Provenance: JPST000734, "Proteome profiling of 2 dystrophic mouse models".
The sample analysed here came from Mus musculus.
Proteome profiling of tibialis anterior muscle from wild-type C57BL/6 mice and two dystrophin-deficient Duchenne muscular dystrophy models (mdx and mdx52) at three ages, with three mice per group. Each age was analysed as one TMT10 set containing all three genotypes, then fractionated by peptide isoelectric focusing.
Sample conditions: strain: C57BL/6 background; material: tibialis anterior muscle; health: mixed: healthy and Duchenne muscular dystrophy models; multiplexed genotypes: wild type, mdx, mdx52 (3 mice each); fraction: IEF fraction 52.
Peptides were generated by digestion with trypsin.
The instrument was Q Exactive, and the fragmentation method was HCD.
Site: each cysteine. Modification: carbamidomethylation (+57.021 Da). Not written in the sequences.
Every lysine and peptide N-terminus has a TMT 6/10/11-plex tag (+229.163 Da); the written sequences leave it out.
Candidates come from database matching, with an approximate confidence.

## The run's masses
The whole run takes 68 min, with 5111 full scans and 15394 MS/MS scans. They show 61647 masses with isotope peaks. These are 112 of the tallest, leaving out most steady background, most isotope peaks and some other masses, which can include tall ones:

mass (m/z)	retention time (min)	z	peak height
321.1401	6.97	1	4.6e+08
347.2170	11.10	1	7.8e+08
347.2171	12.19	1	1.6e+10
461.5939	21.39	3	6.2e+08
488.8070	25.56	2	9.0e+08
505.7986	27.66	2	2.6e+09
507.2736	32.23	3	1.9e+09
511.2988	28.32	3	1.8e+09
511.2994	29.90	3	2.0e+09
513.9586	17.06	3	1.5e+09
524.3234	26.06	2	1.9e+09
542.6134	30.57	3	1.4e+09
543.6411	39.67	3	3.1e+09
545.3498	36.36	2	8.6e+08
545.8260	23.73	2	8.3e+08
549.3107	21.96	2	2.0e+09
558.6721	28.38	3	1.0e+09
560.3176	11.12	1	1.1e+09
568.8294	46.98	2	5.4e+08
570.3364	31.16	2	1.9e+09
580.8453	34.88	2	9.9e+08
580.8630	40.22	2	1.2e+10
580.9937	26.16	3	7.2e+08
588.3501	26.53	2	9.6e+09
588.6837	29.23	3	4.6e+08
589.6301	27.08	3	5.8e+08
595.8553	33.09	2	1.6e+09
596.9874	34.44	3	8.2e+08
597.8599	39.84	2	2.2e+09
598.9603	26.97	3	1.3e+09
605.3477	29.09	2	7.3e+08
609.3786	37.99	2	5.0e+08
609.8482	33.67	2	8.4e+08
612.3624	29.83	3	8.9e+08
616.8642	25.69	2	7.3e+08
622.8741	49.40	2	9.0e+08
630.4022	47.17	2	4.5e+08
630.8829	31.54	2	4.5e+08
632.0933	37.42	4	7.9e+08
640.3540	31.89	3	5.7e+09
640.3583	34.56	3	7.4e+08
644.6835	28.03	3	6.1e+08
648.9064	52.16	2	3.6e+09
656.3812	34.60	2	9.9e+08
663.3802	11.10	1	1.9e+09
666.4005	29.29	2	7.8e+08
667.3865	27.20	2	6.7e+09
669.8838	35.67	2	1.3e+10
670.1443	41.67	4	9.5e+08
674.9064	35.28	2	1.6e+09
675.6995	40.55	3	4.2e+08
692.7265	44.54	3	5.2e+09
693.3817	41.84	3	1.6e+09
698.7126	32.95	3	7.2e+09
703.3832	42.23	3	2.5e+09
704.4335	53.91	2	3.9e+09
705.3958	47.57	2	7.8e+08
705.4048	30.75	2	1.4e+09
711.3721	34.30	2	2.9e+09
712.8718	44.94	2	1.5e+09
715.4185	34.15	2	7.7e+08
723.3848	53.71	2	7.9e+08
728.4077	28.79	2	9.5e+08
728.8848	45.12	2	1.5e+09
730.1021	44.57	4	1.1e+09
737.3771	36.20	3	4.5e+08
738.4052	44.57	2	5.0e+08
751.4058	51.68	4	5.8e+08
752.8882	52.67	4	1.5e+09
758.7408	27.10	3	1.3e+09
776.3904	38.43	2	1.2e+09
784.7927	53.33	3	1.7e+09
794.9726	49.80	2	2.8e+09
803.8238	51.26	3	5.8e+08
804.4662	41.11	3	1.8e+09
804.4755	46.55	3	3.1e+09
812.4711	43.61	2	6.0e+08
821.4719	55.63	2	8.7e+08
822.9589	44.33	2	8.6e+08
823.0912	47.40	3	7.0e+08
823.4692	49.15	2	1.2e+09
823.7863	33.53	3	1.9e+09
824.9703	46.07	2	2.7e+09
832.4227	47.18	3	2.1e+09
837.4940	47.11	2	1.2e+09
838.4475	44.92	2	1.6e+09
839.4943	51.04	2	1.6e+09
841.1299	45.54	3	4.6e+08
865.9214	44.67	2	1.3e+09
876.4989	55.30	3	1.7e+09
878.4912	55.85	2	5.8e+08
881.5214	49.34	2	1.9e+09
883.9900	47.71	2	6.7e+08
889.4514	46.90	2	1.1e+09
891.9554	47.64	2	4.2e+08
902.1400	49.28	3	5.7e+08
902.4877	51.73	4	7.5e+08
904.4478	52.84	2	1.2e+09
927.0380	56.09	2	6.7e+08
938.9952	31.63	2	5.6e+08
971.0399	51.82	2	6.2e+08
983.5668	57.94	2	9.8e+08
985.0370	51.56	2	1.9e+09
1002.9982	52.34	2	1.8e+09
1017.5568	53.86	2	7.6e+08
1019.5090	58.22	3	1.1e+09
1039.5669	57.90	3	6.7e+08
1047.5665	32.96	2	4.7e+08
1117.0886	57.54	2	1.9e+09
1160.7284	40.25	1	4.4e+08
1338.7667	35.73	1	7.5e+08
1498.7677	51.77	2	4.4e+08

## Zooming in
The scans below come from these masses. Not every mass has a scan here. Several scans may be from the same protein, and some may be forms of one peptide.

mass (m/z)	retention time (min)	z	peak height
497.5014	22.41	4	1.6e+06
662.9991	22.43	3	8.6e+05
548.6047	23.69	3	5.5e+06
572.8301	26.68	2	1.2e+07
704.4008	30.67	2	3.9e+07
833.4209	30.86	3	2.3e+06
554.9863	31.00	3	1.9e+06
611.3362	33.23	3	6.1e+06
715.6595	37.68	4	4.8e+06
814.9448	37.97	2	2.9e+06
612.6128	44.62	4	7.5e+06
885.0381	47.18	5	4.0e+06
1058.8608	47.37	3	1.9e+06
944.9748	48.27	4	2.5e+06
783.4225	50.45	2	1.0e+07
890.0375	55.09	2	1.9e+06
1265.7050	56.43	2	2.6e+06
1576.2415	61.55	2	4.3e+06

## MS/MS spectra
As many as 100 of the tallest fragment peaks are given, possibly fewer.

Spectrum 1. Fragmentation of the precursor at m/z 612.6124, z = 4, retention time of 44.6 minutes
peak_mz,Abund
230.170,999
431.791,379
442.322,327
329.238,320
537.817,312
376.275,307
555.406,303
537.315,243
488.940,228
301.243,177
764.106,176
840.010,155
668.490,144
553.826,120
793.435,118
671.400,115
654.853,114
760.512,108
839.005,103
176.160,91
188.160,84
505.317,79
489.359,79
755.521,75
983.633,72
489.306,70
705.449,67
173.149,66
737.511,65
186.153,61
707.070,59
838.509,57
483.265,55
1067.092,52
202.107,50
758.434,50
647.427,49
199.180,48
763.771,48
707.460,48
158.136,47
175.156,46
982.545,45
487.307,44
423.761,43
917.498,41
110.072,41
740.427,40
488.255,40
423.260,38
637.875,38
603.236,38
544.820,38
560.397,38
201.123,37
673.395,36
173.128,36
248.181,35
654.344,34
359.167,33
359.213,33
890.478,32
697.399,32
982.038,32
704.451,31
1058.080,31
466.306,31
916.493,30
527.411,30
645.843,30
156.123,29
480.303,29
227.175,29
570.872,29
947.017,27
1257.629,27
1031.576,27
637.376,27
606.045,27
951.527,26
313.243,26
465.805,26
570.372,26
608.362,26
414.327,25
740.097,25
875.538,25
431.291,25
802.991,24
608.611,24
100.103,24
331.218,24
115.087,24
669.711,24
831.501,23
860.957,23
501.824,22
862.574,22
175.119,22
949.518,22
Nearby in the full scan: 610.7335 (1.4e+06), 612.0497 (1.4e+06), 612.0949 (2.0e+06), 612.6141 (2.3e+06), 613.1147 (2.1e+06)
Peak labels:
y(1): 376.275
y(2): 505.317
y(3): 862.574
y(3)++: 431.791
y(4)++: 489.306
y(5)++: 553.826
y(7)++: 654.853
y(8)+++: 488.940
y(11)++: 890.478
y(12)++: 947.017
y(14)+++: 707.070
b(1): 329.238
b(2): 442.322
b(3): 555.406
b(4): 668.490
b(5): 755.521
b(7): 983.633
b(8)++: 570.372
b(10)++: 671.400
b(12)++: 793.435
y(2)-H2O: 487.307
y(4)-H2O++: 480.303
y(5)-H2O++: 544.820
b(5)-H2O: 737.511
a(1): 301.243
a(2): 414.327
a(3): 527.411
precursor-NH3++++: 608.362
internal-LS-CO: 173.128
internal-II-CO: 199.180
internal-LS: 201.123
internal-II: 227.175
internal-DRS: 359.167
whole tag: 230.170
b(8)++ M+1: 570.872
precursor-NH3++++ M+1: 608.611
Peptide: VIILSLDRSDEDKEK
ID confidence: firm, 99%
Likely also present: EEKIDLSAIK [z=3] - b(2) 488.255, y(2) 489.359, y(3) 560.397, y(4) 647.427, y(5) 760.512, y(6) 875.538

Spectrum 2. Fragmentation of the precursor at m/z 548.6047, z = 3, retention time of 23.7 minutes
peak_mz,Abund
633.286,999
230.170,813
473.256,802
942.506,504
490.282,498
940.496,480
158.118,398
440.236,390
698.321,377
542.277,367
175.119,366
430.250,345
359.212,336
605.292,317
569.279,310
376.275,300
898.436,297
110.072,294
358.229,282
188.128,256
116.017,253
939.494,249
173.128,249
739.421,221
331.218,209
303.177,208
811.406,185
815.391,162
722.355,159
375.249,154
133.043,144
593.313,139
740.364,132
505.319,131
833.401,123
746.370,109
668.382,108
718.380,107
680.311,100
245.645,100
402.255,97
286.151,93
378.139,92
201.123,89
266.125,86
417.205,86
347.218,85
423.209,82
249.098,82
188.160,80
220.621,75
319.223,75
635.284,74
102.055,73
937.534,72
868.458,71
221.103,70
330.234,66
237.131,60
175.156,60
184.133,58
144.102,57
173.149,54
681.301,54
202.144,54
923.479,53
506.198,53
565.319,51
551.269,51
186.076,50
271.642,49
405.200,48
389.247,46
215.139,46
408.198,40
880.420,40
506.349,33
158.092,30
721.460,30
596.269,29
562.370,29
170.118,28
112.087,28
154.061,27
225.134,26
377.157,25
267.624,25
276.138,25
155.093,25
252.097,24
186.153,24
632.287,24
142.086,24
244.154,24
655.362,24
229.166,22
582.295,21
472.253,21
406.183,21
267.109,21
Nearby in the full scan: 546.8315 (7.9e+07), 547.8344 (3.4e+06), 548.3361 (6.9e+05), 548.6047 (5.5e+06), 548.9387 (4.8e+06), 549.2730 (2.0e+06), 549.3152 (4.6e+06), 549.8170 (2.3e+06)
Peak labels:
y(1): 175.119
y(2): 303.177
y(3): 440.236
y(3)++: 220.621
y(4): 569.279
y(5): 698.321
y(6): 811.406
y(7): 898.436
b(1): 358.229
b(2): 473.256
b(3): 633.286
b(4): 746.370
b(5): 833.401
y(1)-NH3: 158.092
y(2)-NH3: 286.151
y(3)-NH3: 423.209
y(4)-H2O: 551.269
y(4)-H2O++: 276.138
y(5)-H2O: 680.311
y(5)-NH3: 681.301
y(7)-H2O: 880.420
y(10)-NH3++: 635.284
b(5)-H2O: 815.391
a(1): 330.234
a(3): 605.292
a(4): 718.380
Imm-E: 102.055
Imm-H: 110.072
Imm-R-NH3: 112.087
Imm-C(cam): 133.043
whole tag: 230.170
Peptide: QDCISLEEHQR
ID confidence: firm, 99%

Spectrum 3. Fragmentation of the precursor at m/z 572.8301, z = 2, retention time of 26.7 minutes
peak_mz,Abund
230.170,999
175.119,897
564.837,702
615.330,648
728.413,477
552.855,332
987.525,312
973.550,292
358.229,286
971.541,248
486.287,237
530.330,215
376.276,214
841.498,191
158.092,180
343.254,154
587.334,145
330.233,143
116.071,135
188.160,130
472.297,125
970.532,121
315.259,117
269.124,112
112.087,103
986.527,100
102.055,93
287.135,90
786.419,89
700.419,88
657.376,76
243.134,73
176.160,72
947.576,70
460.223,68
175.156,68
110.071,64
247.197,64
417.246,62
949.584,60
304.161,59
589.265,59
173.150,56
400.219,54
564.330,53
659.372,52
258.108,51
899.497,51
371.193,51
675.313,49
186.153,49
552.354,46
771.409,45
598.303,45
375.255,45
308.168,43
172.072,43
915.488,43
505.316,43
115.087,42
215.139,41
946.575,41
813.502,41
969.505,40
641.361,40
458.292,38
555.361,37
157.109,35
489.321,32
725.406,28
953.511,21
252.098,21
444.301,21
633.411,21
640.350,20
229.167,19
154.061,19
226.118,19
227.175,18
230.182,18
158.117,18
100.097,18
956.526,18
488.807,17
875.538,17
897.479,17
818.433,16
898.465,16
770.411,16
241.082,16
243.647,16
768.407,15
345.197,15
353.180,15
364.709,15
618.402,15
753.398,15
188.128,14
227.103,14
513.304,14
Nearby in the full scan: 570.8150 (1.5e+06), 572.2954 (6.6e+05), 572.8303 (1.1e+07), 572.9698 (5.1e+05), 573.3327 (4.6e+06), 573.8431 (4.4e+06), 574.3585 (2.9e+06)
Peak labels:
y(1): 175.119
y(2): 304.161
y(3): 417.246
y(4): 530.330
y(5): 659.372
b(1): 358.229
b(2): 486.287
b(3): 615.330
b(4): 728.413
b(5): 841.498
b(6): 970.532
y(1)-H2O: 157.109
y(1)-NH3: 158.092
y(2)-NH3: 287.135
y(3)-NH3: 400.219
y(4)-NH3: 513.304
y(5)-H2O: 641.361
y(6)-NH3: 770.411
b(3)-NH3: 598.303
b(6)-NH3: 953.511
a(1): 330.233
a(2): 458.292
a(3): 587.334
a(4): 700.419
a(5): 813.502
internal-QEL-H2O: 353.180
internal-QEL: 371.193
Imm-E: 102.055
Imm-R-NH3: 112.087
whole tag: 230.170
Peptide: QQELLER
ID confidence: firm, 99%

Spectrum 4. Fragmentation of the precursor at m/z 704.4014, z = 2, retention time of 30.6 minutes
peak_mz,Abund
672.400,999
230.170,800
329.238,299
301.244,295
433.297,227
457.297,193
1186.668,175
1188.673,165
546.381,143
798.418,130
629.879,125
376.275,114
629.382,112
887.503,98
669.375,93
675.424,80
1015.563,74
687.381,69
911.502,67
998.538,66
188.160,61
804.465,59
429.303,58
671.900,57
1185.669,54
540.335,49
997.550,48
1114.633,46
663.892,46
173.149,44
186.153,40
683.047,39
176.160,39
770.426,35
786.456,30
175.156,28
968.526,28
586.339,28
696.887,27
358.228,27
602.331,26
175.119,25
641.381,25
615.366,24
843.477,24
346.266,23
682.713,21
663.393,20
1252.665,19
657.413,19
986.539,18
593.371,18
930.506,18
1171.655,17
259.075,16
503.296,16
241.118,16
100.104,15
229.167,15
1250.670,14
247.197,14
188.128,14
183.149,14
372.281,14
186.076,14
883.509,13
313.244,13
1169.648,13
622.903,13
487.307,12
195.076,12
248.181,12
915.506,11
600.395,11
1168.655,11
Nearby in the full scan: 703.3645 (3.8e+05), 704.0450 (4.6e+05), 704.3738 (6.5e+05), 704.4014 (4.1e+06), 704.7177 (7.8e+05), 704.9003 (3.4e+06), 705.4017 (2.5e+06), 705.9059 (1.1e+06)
Peak labels:
y(1): 376.275
y(2): 433.297
y(3): 546.381
y(4): 675.424
y(5): 804.465
b(1): 329.238
b(2): 457.297
y(4)-H2O: 657.413
y(5)-H2O: 786.456
y(6)-CH4SO: 887.503
y(7)-CH4SO: 1015.563
b(3)-CH4SO: 540.335
b(4)-CH4SO: 669.375
b(5)-CH4SO: 798.418
b(6)-CH4SO: 911.502
b(7)-CH4SO: 968.526
a(1): 301.244
a(2): 429.303
precursor-CH4SO++: 672.400
whole tag: 230.170
Peptide: VQM[Oxidation]EELGK
ID confidence: firm, 99%

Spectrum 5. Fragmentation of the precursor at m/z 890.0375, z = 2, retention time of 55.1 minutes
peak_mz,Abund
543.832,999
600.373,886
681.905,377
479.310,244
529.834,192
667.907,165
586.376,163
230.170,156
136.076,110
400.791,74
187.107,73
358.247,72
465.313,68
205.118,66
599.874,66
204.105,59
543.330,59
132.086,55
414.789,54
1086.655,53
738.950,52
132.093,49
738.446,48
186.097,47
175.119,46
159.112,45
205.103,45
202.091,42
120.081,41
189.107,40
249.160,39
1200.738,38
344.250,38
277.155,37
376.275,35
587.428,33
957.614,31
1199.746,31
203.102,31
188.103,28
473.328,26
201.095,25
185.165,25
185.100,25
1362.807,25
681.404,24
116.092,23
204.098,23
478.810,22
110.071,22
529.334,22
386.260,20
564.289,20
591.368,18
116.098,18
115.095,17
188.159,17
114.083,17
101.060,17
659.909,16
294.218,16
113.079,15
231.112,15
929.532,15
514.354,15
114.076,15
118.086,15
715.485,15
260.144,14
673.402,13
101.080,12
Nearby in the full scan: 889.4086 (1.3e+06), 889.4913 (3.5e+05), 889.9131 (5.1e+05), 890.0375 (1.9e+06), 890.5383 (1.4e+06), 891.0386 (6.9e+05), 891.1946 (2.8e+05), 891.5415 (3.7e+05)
Peak labels:
y(1): 118.086
y(2): 205.118
b(1): 587.428
b(2): 715.485
b(4): 957.614
b(5): 1086.655
b(5)++: 543.832
b(6): 1199.746
b(6)++: 600.373
b(7): 1362.807
b(7)++: 681.905
b(8)++: 738.446
y(2)-H2O: 187.107
b(6)-H2O++: 591.368
internal-LY-CO: 249.160
internal-LY: 277.155
Imm-Y: 136.076
whole tag: 230.170
b(8)++ M+1: 738.950
Peptide: KQIEELYLVSV
ID confidence: firm, 99%

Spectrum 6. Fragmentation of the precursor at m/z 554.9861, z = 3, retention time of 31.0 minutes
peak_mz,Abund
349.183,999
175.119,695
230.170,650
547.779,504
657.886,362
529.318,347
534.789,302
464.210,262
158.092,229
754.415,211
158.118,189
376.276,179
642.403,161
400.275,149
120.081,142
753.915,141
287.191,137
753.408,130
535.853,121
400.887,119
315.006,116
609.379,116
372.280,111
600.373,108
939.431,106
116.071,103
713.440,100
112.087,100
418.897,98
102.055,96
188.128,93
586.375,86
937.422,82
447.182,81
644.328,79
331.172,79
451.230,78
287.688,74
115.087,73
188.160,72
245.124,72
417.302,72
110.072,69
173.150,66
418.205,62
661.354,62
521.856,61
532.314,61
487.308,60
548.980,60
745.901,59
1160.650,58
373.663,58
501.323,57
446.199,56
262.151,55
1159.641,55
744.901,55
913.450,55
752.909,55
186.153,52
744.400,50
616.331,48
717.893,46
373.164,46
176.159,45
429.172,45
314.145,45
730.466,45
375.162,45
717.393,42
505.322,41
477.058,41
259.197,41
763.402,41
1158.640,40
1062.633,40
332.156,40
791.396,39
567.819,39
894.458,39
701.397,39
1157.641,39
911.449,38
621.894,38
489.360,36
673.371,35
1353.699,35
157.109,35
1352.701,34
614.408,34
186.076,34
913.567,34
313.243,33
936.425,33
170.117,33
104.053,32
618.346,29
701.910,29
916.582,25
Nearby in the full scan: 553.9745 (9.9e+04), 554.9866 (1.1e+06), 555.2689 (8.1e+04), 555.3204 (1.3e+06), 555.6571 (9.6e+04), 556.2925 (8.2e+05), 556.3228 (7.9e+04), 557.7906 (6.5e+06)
Peak labels:
y(1): 175.119
y(2): 262.151
y(3): 349.183
y(4): 464.210
y(8)++: 567.819
b(1): 287.191
b(2): 400.275
b(3): 529.318
b(4): 642.403
b(5): 713.440
b(6)++: 535.853
b(7)++: 600.373
b(8)++: 657.886
b(9)++: 701.397
y(1)-H2O: 157.109
y(1)-NH3: 158.092
y(2)-NH3: 245.124
y(3)-H2O: 331.172
y(3)-NH3: 332.156
y(4)-H2O: 446.199
y(4)-NH3: 447.182
a(1): 259.197
a(2): 372.280
a(3): 501.323
a(4): 614.408
precursor-H2O+++: 548.980
internal-KE: 487.308
internal-AKEN[Deamidated]: 673.371
Imm-E: 102.055
Imm-R-NH3: 112.087
whole tag: 230.170
Peptide: GIEIAKEN[Deamidated]SSR
ID confidence: firm, 99%

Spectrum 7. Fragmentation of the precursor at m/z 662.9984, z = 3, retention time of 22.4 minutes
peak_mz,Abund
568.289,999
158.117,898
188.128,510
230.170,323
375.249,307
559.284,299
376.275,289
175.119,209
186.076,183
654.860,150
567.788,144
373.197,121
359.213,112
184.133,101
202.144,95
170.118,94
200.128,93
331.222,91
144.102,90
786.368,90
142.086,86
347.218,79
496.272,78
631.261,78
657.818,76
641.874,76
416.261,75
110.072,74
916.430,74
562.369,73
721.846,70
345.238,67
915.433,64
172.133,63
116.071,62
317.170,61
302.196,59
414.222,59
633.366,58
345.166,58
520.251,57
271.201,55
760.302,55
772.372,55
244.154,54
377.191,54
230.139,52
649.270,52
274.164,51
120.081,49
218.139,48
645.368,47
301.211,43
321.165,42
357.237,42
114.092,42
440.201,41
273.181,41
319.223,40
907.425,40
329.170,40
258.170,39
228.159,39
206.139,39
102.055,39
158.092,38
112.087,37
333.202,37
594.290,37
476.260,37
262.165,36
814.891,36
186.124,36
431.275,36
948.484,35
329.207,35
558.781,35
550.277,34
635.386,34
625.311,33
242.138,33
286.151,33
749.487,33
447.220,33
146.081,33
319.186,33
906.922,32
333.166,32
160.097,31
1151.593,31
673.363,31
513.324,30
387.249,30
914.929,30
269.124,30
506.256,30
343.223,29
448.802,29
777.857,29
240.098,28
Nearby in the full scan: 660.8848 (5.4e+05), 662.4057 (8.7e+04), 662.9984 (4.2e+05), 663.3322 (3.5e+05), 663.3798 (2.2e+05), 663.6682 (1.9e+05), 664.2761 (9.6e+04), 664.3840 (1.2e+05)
Peak labels:
y(1): 175.119
y(3): 416.261
y(5): 673.363
y(7): 948.484
y(12)++: 814.891
b(1): 359.213
b(2): 496.272
b(3): 625.311
b(6)++: 520.251
b(8)++: 657.818
b(9)++: 721.846
b(10)++: 786.368
y(1)-NH3: 158.092
y(2)-NH3: 286.151
b(5)-NH3++: 447.220
b(10)-NH3++: 777.857
Imm-E: 102.055
Imm-H: 110.072
Imm-R-NH3: 112.087
Imm-F: 120.081
whole tag: 230.170
Peptide: EHEREEFQQEIQR
ID confidence: good, 90%

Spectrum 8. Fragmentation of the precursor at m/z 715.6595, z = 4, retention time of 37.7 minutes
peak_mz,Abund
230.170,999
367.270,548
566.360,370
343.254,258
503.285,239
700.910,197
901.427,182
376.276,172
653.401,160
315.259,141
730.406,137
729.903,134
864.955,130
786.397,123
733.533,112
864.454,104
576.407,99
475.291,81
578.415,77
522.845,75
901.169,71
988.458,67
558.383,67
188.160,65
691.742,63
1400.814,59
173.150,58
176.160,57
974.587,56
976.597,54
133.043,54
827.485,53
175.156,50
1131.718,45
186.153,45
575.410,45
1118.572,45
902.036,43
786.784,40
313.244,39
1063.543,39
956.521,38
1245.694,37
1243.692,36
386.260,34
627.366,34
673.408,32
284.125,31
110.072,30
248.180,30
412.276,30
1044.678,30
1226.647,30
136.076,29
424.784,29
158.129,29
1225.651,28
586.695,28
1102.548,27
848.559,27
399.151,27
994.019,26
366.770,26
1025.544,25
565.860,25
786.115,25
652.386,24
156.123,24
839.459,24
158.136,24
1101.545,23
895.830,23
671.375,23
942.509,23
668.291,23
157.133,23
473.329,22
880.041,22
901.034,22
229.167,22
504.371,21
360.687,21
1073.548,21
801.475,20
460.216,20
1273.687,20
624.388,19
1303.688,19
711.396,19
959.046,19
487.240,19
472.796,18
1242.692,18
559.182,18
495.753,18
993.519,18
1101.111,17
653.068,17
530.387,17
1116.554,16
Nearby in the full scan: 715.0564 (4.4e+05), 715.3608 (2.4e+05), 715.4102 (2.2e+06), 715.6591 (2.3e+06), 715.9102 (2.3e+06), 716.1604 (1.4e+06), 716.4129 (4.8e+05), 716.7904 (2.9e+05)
Peak labels:
y(1): 376.276
y(2): 733.533
y(2)++: 367.270
y(3): 848.559
y(3)++: 424.784
y(5): 1044.678
y(5)++: 522.845
y(6): 1131.718
y(6)++: 566.360
y(8)++: 652.386
y(9): 1400.814
y(9)++: 700.910
y(10)+++: 586.695
y(11)+++: 624.388
y(12)+++: 653.401
y(13)+++: 691.742
y(16)+++: 786.115
y(17)+++: 839.459
b(1): 343.254
b(2): 503.285
b(4): 671.375
b(5): 786.397
b(6): 901.427
b(7): 988.458
b(8): 1101.545
b(9)++: 729.903
b(12)++: 864.454
b(16)++: 1063.543
a(1): 315.259
a(2): 475.291
a(8): 1073.548
internal-PAD: 284.125
internal-PADD: 399.151
internal-SIK: 558.383
internal-KPGD: 627.366
internal-DSIK: 673.408
Imm-C(cam): 133.043
whole tag: 230.170
b(9)++ M+1: 730.406
b(12)++ M+1: 864.955
b(8) M+1: 1102.548
Peptide: LCPADDSIKPGDSPVDKK picked at isotope +1
ID confidence: firm, 99%

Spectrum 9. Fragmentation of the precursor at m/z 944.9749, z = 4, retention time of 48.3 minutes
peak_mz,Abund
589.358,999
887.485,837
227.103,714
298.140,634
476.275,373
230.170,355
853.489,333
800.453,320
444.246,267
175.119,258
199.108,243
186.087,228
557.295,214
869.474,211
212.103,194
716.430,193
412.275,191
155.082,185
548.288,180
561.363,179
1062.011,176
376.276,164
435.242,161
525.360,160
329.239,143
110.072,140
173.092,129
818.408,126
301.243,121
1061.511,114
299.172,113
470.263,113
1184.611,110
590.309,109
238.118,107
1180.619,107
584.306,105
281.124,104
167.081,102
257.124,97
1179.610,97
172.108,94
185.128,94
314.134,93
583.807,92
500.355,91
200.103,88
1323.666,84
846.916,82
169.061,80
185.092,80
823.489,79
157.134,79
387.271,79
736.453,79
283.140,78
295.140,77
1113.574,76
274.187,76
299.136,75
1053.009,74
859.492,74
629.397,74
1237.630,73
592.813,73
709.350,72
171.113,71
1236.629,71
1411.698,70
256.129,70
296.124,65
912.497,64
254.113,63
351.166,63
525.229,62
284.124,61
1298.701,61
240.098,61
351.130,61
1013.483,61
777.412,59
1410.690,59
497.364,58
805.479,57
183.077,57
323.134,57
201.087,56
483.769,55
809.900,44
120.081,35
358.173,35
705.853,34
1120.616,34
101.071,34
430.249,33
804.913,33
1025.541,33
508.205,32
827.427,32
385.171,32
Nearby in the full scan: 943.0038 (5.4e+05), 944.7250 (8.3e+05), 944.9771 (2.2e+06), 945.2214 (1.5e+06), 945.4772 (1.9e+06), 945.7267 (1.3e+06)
Peak labels:
y(1): 175.119
y(2): 274.187
y(3): 387.271
y(4): 500.355
y(5): 629.397
y(6): 716.430
y(7): 853.489
y(9): 1025.541
y(11): 1179.610
y(11)++: 590.309
y(12): 1236.629
y(13): 1323.666
y(14): 1410.690
y(14)++: 705.853
y(17)++: 818.408
y(18)++: 846.916
y(23)++: 1061.511
b(1): 329.239
b(2): 476.275
b(3): 589.358
b(5): 800.453
b(6): 887.485
b(8): 1113.574
b(9): 1184.611
y(17)-NH3++: 809.900
b(2)-CH4SO: 412.275
b(3)-CH4SO: 525.360
b(5)-CH4SO: 736.453
b(6)-CH4SO: 823.489
b(6)-H2O: 869.474
b(9)-CH4SO: 1120.616
a(1): 301.243
a(3): 561.363
a(6): 859.492
internal-PG: 155.082
internal-AL-CO: 157.134
internal-SP-H2O: 167.081
internal-LG: 171.113
internal-QA-CO: 172.108
internal-AT: 173.092
internal-EA-H2O: 183.077
internal-SP: 185.092
internal-AL: 185.128
internal-GQ: 186.087
internal-TP: 199.108
internal-QA: 200.103
internal-EA: 201.087
internal-PN: 212.103
internal-PE: 227.103
internal-TPG-H2O: 238.118
internal-TPG: 256.129
internal-GQA: 257.124
internal-PNS-H2O: 281.124
internal-GPGA: 283.140
internal-SPE-H2O: 296.124
internal-PEA: 298.140
internal-PNS: 299.136
internal-LGQ: 299.172
internal-SPE: 314.134
internal-GQAT: 358.173
internal-SPEA: 385.171
internal-PNSPE: 525.229
Imm-Q: 101.071
Imm-H: 110.072
whole tag: 230.170
y(23)++ M+1: 1062.011
y(11) M+1: 1180.619
y(12) M+1: 1237.630
y(14) M+1: 1411.698
Peptide: VM[Oxidation]LPNSPEALGQATPGTSSGPGASSGPGGDHSELIVR picked at isotope +1
ID confidence: firm, 99%

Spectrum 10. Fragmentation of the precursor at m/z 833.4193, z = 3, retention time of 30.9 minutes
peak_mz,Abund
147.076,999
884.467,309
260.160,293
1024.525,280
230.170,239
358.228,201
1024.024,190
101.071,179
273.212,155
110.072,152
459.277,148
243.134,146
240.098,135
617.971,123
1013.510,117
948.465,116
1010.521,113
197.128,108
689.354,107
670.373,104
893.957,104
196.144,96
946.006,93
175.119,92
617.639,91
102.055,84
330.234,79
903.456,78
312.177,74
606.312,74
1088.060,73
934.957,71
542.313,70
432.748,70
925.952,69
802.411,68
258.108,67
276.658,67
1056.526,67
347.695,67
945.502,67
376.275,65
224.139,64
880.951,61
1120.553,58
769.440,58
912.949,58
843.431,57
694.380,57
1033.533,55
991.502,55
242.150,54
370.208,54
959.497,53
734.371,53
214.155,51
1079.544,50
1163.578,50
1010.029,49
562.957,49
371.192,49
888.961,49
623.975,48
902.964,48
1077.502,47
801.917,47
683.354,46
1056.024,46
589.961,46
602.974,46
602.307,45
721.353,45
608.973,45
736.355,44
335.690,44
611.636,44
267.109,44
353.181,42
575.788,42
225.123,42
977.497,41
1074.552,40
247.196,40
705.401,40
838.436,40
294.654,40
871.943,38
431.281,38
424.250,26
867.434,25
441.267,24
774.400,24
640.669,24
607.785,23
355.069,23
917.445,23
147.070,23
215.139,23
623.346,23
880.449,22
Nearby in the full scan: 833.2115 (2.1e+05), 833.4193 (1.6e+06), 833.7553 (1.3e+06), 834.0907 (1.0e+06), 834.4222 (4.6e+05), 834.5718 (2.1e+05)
Peak labels:
y(1): 147.076
y(2): 260.160
b(1): 358.228
b(2): 459.277
b(3): 606.312
b(4): 734.371
b(6): 948.465
b(7): 1077.502
b(8)++: 607.785
b(10)++: 721.353
b(14)++: 934.957
b(15)++: 991.502
b(16)++: 1056.024
y(2)-H2O: 242.150
y(2)-NH3: 243.134
y(3)-H2O: 370.208
y(3)-NH3: 371.192
b(2)-H2O: 441.267
b(3)-CH4SO: 542.313
b(4)-CH4SO: 670.373
b(5)-CH4SO: 769.440
b(6)-CH4SO: 884.467
b(7)-CH4SO: 1013.510
b(14)-H2O++: 925.952
a(1): 330.234
a(2): 431.281
Imm-Q: 101.071
Imm-E: 102.055
Imm-H: 110.072
whole tag: 230.170
b(16)++ M+1: 1056.526
Peptide: QTM[Oxidation]QVDEHARPQTTLEQLQ
ID confidence: firm, 99%

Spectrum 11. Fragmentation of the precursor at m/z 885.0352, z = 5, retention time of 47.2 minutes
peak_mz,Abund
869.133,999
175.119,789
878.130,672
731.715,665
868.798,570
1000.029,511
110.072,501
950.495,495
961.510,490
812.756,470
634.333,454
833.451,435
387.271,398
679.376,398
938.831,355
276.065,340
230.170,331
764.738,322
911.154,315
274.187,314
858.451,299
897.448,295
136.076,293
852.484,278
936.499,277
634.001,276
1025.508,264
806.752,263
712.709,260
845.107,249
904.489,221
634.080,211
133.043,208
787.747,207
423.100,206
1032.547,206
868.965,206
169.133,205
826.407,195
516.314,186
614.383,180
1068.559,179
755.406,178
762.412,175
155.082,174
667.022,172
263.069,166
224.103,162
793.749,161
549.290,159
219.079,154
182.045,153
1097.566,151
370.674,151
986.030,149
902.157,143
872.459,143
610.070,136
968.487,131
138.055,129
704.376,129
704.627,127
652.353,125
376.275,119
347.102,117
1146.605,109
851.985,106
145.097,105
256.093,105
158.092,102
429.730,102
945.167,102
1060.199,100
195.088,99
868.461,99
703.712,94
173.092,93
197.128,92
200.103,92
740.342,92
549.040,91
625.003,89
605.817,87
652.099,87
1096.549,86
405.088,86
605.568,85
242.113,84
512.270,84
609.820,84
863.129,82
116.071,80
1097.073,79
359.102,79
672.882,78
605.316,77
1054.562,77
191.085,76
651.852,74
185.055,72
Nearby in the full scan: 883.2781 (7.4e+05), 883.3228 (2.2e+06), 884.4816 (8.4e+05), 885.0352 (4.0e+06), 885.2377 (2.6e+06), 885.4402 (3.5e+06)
Peak labels:
y(1): 175.119
y(2): 274.187
y(3): 387.271
y(4): 516.314
y(5): 679.376
y(6): 826.407
y(7): 897.448
y(8): 968.487
y(9): 1025.508
y(10): 1096.549
b(3): 614.383
b(5): 858.451
b(5)++: 429.730
b(7)++: 672.882
b(11)++: 868.965
b(12)++: 950.495
b(12)+++: 634.001
b(13)++: 1000.029
b(13)+++: 667.022
b(14)++: 1068.559
b(14)+++: 712.709
b(15)++: 1097.073
b(15)+++: 731.715
b(16)++: 1146.605
b(16)+++: 764.738
b(17)+++: 793.749
b(18)+++: 812.756
b(19)+++: 845.107
b(20)+++: 878.130
b(21)+++: 911.154
b(25)+++: 1060.199
y(1)-NH3: 158.092
y(6)-CH4SO: 762.412
y(7)-CH4SO: 833.451
y(8)-CH4SO: 904.489
y(9)-CH4SO: 961.510
y(10)-CH4SO: 1032.547
internal-TA-CO: 145.097
internal-GP: 155.082
internal-PV-CO: 169.133
internal-TA: 173.092
internal-M[Oxidation]A-CO: 191.085
internal-HG: 195.088
internal-PV: 197.128
internal-AGA: 200.103
internal-M[Oxidation]A: 219.079
internal-SGP-H2O: 224.103
internal-SGP: 242.113
internal-DM[Oxidation]: 263.069
internal-CD: 276.065
internal-ACD: 347.102
internal-CDM[Oxidation]: 423.100
Imm-H: 110.072
Imm-C(cam): 133.043
Imm-Y: 136.076
whole tag: 230.170
b(12)+++ M+1: 634.333
b(15)++ M+1: 1097.566
Peptide: IRDEDKESTFGYVHGVSGPVVTACDM[Oxidation]AGAAM[Oxidation]YELVR
ID confidence: firm, 99%

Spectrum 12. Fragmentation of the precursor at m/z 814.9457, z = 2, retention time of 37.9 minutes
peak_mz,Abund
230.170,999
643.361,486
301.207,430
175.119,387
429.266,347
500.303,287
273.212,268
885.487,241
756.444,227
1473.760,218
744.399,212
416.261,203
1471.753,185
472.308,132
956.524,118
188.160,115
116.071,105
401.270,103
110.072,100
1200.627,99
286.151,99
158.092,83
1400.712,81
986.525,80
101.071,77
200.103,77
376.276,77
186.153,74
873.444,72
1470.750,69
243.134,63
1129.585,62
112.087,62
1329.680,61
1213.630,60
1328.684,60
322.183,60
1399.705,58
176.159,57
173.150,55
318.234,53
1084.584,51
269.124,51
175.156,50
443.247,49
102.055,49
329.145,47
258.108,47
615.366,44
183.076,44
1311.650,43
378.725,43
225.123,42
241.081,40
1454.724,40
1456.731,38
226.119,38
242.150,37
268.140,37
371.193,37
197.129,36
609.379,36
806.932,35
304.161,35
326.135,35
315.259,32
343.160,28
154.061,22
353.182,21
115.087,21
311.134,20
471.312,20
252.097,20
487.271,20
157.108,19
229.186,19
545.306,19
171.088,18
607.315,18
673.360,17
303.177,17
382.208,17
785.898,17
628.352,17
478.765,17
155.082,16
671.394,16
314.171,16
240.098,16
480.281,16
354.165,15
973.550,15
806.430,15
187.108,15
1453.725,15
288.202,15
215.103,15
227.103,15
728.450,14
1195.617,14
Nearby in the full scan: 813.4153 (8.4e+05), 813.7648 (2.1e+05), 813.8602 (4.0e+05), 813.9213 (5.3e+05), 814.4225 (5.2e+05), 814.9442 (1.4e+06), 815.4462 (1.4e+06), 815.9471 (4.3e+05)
Peak labels:
y(1): 175.119
y(2): 303.177
y(3): 416.261
y(4): 545.306
y(5): 673.360
y(6): 744.399
y(7): 873.444
y(8): 986.525
y(9): 1129.585
y(10): 1200.627
y(11): 1328.684
b(1): 301.207
b(2): 429.266
b(3): 500.303
b(4): 643.361
b(5): 756.444
b(6): 885.487
b(7): 956.524
b(8): 1084.584
b(9): 1213.630
y(1)-H2O: 157.108
y(1)-NH3: 158.092
y(2)-NH3: 286.151
y(11)-NH3: 1311.650
b(9)-H2O: 1195.617
a(1): 273.212
a(2): 401.270
a(3): 472.308
a(4): 615.366
a(5): 728.450
precursor-NH3++: 806.430
internal-AE[Methyl]-CO: 187.108
internal-QA: 200.103
internal-AE[Methyl]: 215.103
internal-LE-H2O: 225.123
internal-QE-H2O: 240.098
internal-LQ: 242.150
internal-LE: 243.134
internal-QE: 258.108
internal-EAQ-H2O: 311.134
internal-LEA: 314.171
internal-EAQ: 329.145
internal-QAE[Methyl]: 343.160
internal-QEL-H2O: 353.182
internal-QEL: 371.193
Imm-Q: 101.071
Imm-E: 102.055
Imm-R-NH3: 112.087
whole tag: 230.170
y(11) M+1: 1329.680
Peptide: AQAE[Methyl]LEAQELQR
ID confidence: good, 90%

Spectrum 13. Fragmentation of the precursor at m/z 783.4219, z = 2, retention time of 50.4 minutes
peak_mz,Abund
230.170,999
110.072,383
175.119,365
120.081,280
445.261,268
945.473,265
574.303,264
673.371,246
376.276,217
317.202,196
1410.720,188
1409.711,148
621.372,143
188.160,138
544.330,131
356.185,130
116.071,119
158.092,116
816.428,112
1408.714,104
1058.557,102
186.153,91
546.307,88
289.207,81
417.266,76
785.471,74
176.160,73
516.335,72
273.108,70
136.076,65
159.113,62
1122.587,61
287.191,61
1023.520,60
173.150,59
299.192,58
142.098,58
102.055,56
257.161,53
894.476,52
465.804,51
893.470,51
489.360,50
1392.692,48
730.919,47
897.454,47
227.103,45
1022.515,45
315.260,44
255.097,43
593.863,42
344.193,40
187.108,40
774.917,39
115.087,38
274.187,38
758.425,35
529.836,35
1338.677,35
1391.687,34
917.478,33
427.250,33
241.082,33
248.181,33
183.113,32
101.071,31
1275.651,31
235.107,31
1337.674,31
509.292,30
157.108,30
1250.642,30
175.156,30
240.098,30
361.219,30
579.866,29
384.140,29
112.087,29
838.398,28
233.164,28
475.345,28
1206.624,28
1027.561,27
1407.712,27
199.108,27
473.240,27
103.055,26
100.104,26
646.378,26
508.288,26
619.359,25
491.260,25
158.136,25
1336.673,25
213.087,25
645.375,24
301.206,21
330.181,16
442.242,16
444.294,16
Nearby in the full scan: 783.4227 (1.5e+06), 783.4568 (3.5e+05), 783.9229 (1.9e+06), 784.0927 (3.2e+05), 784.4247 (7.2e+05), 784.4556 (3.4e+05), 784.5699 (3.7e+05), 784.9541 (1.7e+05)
Peak labels:
y(1): 175.119
y(2): 274.187
y(3): 361.219
y(4): 508.288
y(5): 621.372
y(7): 893.470
y(8): 1022.515
b(1): 317.202
b(2): 445.261
b(3): 544.330
b(4): 673.371
b(5): 816.428
b(6): 945.473
b(7): 1058.557
y(1)-H2O: 157.108
y(1)-NH3: 158.092
y(2)-NH3: 257.161
y(3)-NH3: 344.193
y(4)-NH3: 491.260
b(2)-H2O: 427.250
a(1): 289.207
a(2): 417.266
a(3): 516.335
a(4): 645.375
a(6): 917.478
Imm-Q: 101.071
Imm-E: 102.055
Imm-R-NH3: 112.087
Imm-F: 120.081
whole tag: 230.170
y(7) M+1: 894.476
Peptide: SQVEE[Methyl]ELFSVR
ID confidence: good, 85%

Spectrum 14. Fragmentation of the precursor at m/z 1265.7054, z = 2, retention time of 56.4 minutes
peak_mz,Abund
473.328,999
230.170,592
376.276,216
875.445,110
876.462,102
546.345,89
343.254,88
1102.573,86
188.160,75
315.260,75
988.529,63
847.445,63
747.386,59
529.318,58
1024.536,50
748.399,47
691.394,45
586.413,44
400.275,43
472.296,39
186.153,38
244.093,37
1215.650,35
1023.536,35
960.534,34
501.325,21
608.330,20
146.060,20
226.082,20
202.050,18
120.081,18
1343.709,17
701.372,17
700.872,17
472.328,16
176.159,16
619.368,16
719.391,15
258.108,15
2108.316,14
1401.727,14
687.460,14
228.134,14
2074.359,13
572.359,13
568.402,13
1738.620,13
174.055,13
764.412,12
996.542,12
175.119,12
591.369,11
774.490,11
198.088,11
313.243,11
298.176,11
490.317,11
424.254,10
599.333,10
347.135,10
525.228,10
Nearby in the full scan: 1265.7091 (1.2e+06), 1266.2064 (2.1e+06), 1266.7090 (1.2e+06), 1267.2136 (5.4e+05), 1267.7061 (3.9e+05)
Peak labels:
y(1): 376.276
y(2): 473.328
y(3): 586.413
y(4): 687.460
y(5): 774.490
b(1): 343.254
b(2): 400.275
b(3): 529.318
b(4): 747.386
b(5): 875.445
b(6): 988.529
b(7): 1102.573
b(8): 1215.650
b(9): 1343.709
y(3)-H2O: 568.402
a(1): 315.260
a(3): 501.325
a(4): 719.391
a(5): 847.445
a(6): 960.534
internal-NE-H2O: 226.082
internal-LN: 228.134
internal-NE: 244.093
internal-W[Dioxidation]Q: 347.135
whole tag: 230.170
Peptide: LGEW[Dioxidation]QLNLQGINESTIPK
ID confidence: good, 90%

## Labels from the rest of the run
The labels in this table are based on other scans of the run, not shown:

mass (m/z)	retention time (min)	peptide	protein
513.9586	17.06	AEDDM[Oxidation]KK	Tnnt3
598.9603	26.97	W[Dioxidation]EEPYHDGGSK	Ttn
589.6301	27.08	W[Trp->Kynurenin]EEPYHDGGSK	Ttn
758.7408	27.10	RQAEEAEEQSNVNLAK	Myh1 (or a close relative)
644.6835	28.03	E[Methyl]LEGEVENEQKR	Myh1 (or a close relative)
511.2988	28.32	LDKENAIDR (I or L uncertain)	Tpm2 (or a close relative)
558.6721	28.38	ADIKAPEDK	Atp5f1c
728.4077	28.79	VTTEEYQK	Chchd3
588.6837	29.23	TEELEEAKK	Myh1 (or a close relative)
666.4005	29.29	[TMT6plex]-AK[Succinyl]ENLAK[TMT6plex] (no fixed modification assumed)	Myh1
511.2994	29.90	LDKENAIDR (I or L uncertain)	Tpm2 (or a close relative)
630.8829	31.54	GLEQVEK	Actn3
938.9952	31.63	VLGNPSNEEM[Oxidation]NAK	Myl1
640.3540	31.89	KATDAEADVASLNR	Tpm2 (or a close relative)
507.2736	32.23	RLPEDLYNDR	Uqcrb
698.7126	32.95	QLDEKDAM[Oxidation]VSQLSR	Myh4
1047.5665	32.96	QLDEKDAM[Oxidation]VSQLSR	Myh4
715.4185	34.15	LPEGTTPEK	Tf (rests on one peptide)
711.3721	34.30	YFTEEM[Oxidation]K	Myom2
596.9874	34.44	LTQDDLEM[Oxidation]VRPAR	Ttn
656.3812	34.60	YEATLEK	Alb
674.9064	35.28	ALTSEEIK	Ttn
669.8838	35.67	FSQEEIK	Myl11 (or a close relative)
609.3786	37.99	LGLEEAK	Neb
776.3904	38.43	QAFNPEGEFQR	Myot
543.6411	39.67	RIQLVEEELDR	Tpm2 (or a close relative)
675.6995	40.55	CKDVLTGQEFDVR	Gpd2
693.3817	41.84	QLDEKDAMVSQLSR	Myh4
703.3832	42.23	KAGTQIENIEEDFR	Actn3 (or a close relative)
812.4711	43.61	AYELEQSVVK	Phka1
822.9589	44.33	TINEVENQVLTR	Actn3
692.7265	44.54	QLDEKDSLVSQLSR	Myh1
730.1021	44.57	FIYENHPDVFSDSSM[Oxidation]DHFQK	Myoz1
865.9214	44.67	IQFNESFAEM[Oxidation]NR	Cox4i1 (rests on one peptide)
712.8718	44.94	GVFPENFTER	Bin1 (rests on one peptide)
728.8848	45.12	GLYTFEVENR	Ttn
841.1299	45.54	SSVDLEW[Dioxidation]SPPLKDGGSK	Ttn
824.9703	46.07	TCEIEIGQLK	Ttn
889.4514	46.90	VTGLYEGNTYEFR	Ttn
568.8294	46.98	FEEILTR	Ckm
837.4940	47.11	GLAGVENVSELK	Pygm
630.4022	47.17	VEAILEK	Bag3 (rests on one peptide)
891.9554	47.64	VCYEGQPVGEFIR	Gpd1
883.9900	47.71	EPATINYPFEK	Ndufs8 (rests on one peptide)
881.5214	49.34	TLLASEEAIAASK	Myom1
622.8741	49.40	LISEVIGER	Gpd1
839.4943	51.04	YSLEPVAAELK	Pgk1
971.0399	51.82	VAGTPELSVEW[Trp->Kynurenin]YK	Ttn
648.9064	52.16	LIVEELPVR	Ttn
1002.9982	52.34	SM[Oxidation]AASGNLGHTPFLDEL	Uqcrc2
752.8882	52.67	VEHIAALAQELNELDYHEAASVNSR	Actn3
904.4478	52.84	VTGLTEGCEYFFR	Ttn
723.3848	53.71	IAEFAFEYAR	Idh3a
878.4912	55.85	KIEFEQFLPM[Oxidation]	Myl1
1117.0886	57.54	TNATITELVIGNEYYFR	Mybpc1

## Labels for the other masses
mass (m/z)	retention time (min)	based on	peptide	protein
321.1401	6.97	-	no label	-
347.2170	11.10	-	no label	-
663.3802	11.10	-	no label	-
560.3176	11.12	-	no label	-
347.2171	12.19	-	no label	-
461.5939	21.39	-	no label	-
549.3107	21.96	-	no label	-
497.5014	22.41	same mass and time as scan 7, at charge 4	EHEREEFQQEIQR	Pcnt
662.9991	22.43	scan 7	EHEREEFQQEIQR	Pcnt
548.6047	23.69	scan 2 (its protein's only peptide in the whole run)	QDCISLEEHQR	Dtx3l (rests on one peptide)
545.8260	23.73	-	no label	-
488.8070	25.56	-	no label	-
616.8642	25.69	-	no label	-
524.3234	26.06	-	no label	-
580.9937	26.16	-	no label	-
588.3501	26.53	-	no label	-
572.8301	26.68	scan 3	QQELLER	Pcnt
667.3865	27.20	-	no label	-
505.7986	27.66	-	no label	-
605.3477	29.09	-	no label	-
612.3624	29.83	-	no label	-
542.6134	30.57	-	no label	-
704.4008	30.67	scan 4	VQM[Oxidation]EELGK	Plec
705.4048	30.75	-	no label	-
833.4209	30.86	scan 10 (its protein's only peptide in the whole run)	QTM[Oxidation]QVDEHARPQTTLEQLQ	Acaa2 (rests on one peptide)
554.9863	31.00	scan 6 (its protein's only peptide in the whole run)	GIEIAKEN[Deamidated]SSR	L2hgdh (rests on one peptide)
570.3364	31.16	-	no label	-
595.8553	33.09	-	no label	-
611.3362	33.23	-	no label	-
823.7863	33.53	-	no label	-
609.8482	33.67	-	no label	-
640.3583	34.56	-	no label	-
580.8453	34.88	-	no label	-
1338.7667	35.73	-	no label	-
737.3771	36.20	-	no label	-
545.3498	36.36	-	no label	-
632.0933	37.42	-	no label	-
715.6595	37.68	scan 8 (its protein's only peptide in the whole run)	LCPADDSIKPGDSPVDKK picked at isotope +1	Upf3b (rests on one peptide)
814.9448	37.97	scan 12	AQAE[Methyl]LEAQELQR	Plec
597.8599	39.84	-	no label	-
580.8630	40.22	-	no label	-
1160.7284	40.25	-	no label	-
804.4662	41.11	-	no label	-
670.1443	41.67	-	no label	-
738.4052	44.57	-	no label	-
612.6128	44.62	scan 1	VIILSLDRSDEDKEK	Eif4g2
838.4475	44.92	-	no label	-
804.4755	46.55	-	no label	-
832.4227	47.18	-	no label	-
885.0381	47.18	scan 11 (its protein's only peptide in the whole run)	IRDEDKESTFGYVHGVSGPVVTACDM[Oxidation]AGAAM[Oxidation]YELVR	Atp6v1a (rests on one peptide)
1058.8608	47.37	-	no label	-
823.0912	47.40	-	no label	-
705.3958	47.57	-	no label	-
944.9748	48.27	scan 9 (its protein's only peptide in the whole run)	VM[Oxidation]LPNSPEALGQATPGTSSGPGASSGPGGDHSELIVR picked at isotope +1	Eef1d (rests on one peptide)
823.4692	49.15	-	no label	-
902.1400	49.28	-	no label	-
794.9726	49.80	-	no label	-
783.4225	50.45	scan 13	SQVEE[Methyl]ELFSVR	Plec
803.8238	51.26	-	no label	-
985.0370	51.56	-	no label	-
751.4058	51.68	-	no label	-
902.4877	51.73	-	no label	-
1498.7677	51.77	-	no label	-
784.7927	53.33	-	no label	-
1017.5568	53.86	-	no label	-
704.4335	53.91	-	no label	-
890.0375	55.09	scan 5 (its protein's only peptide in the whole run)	KQIEELYLVSV	Acsl6 (rests on one peptide)
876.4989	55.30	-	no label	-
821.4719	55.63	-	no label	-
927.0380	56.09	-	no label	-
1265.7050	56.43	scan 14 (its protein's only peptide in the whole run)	LGEW[Dioxidation]QLNLQGINESTIPK	Mtor (rests on one peptide)
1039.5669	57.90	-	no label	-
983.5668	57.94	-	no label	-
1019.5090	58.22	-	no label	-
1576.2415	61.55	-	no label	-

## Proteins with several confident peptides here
- Scans 3 and 7: 2 peptides of Pericentrin (Pcnt, P48725). These scans cover residues 1086-1092 and 1266-1278 of its 2898 residues.
- Scans 4, 12 and 13: 3 peptides of Plectin (Plec, Q9QXS1). These scans cover residues 1529-1540 and 2369-2387 of its 4691 residues.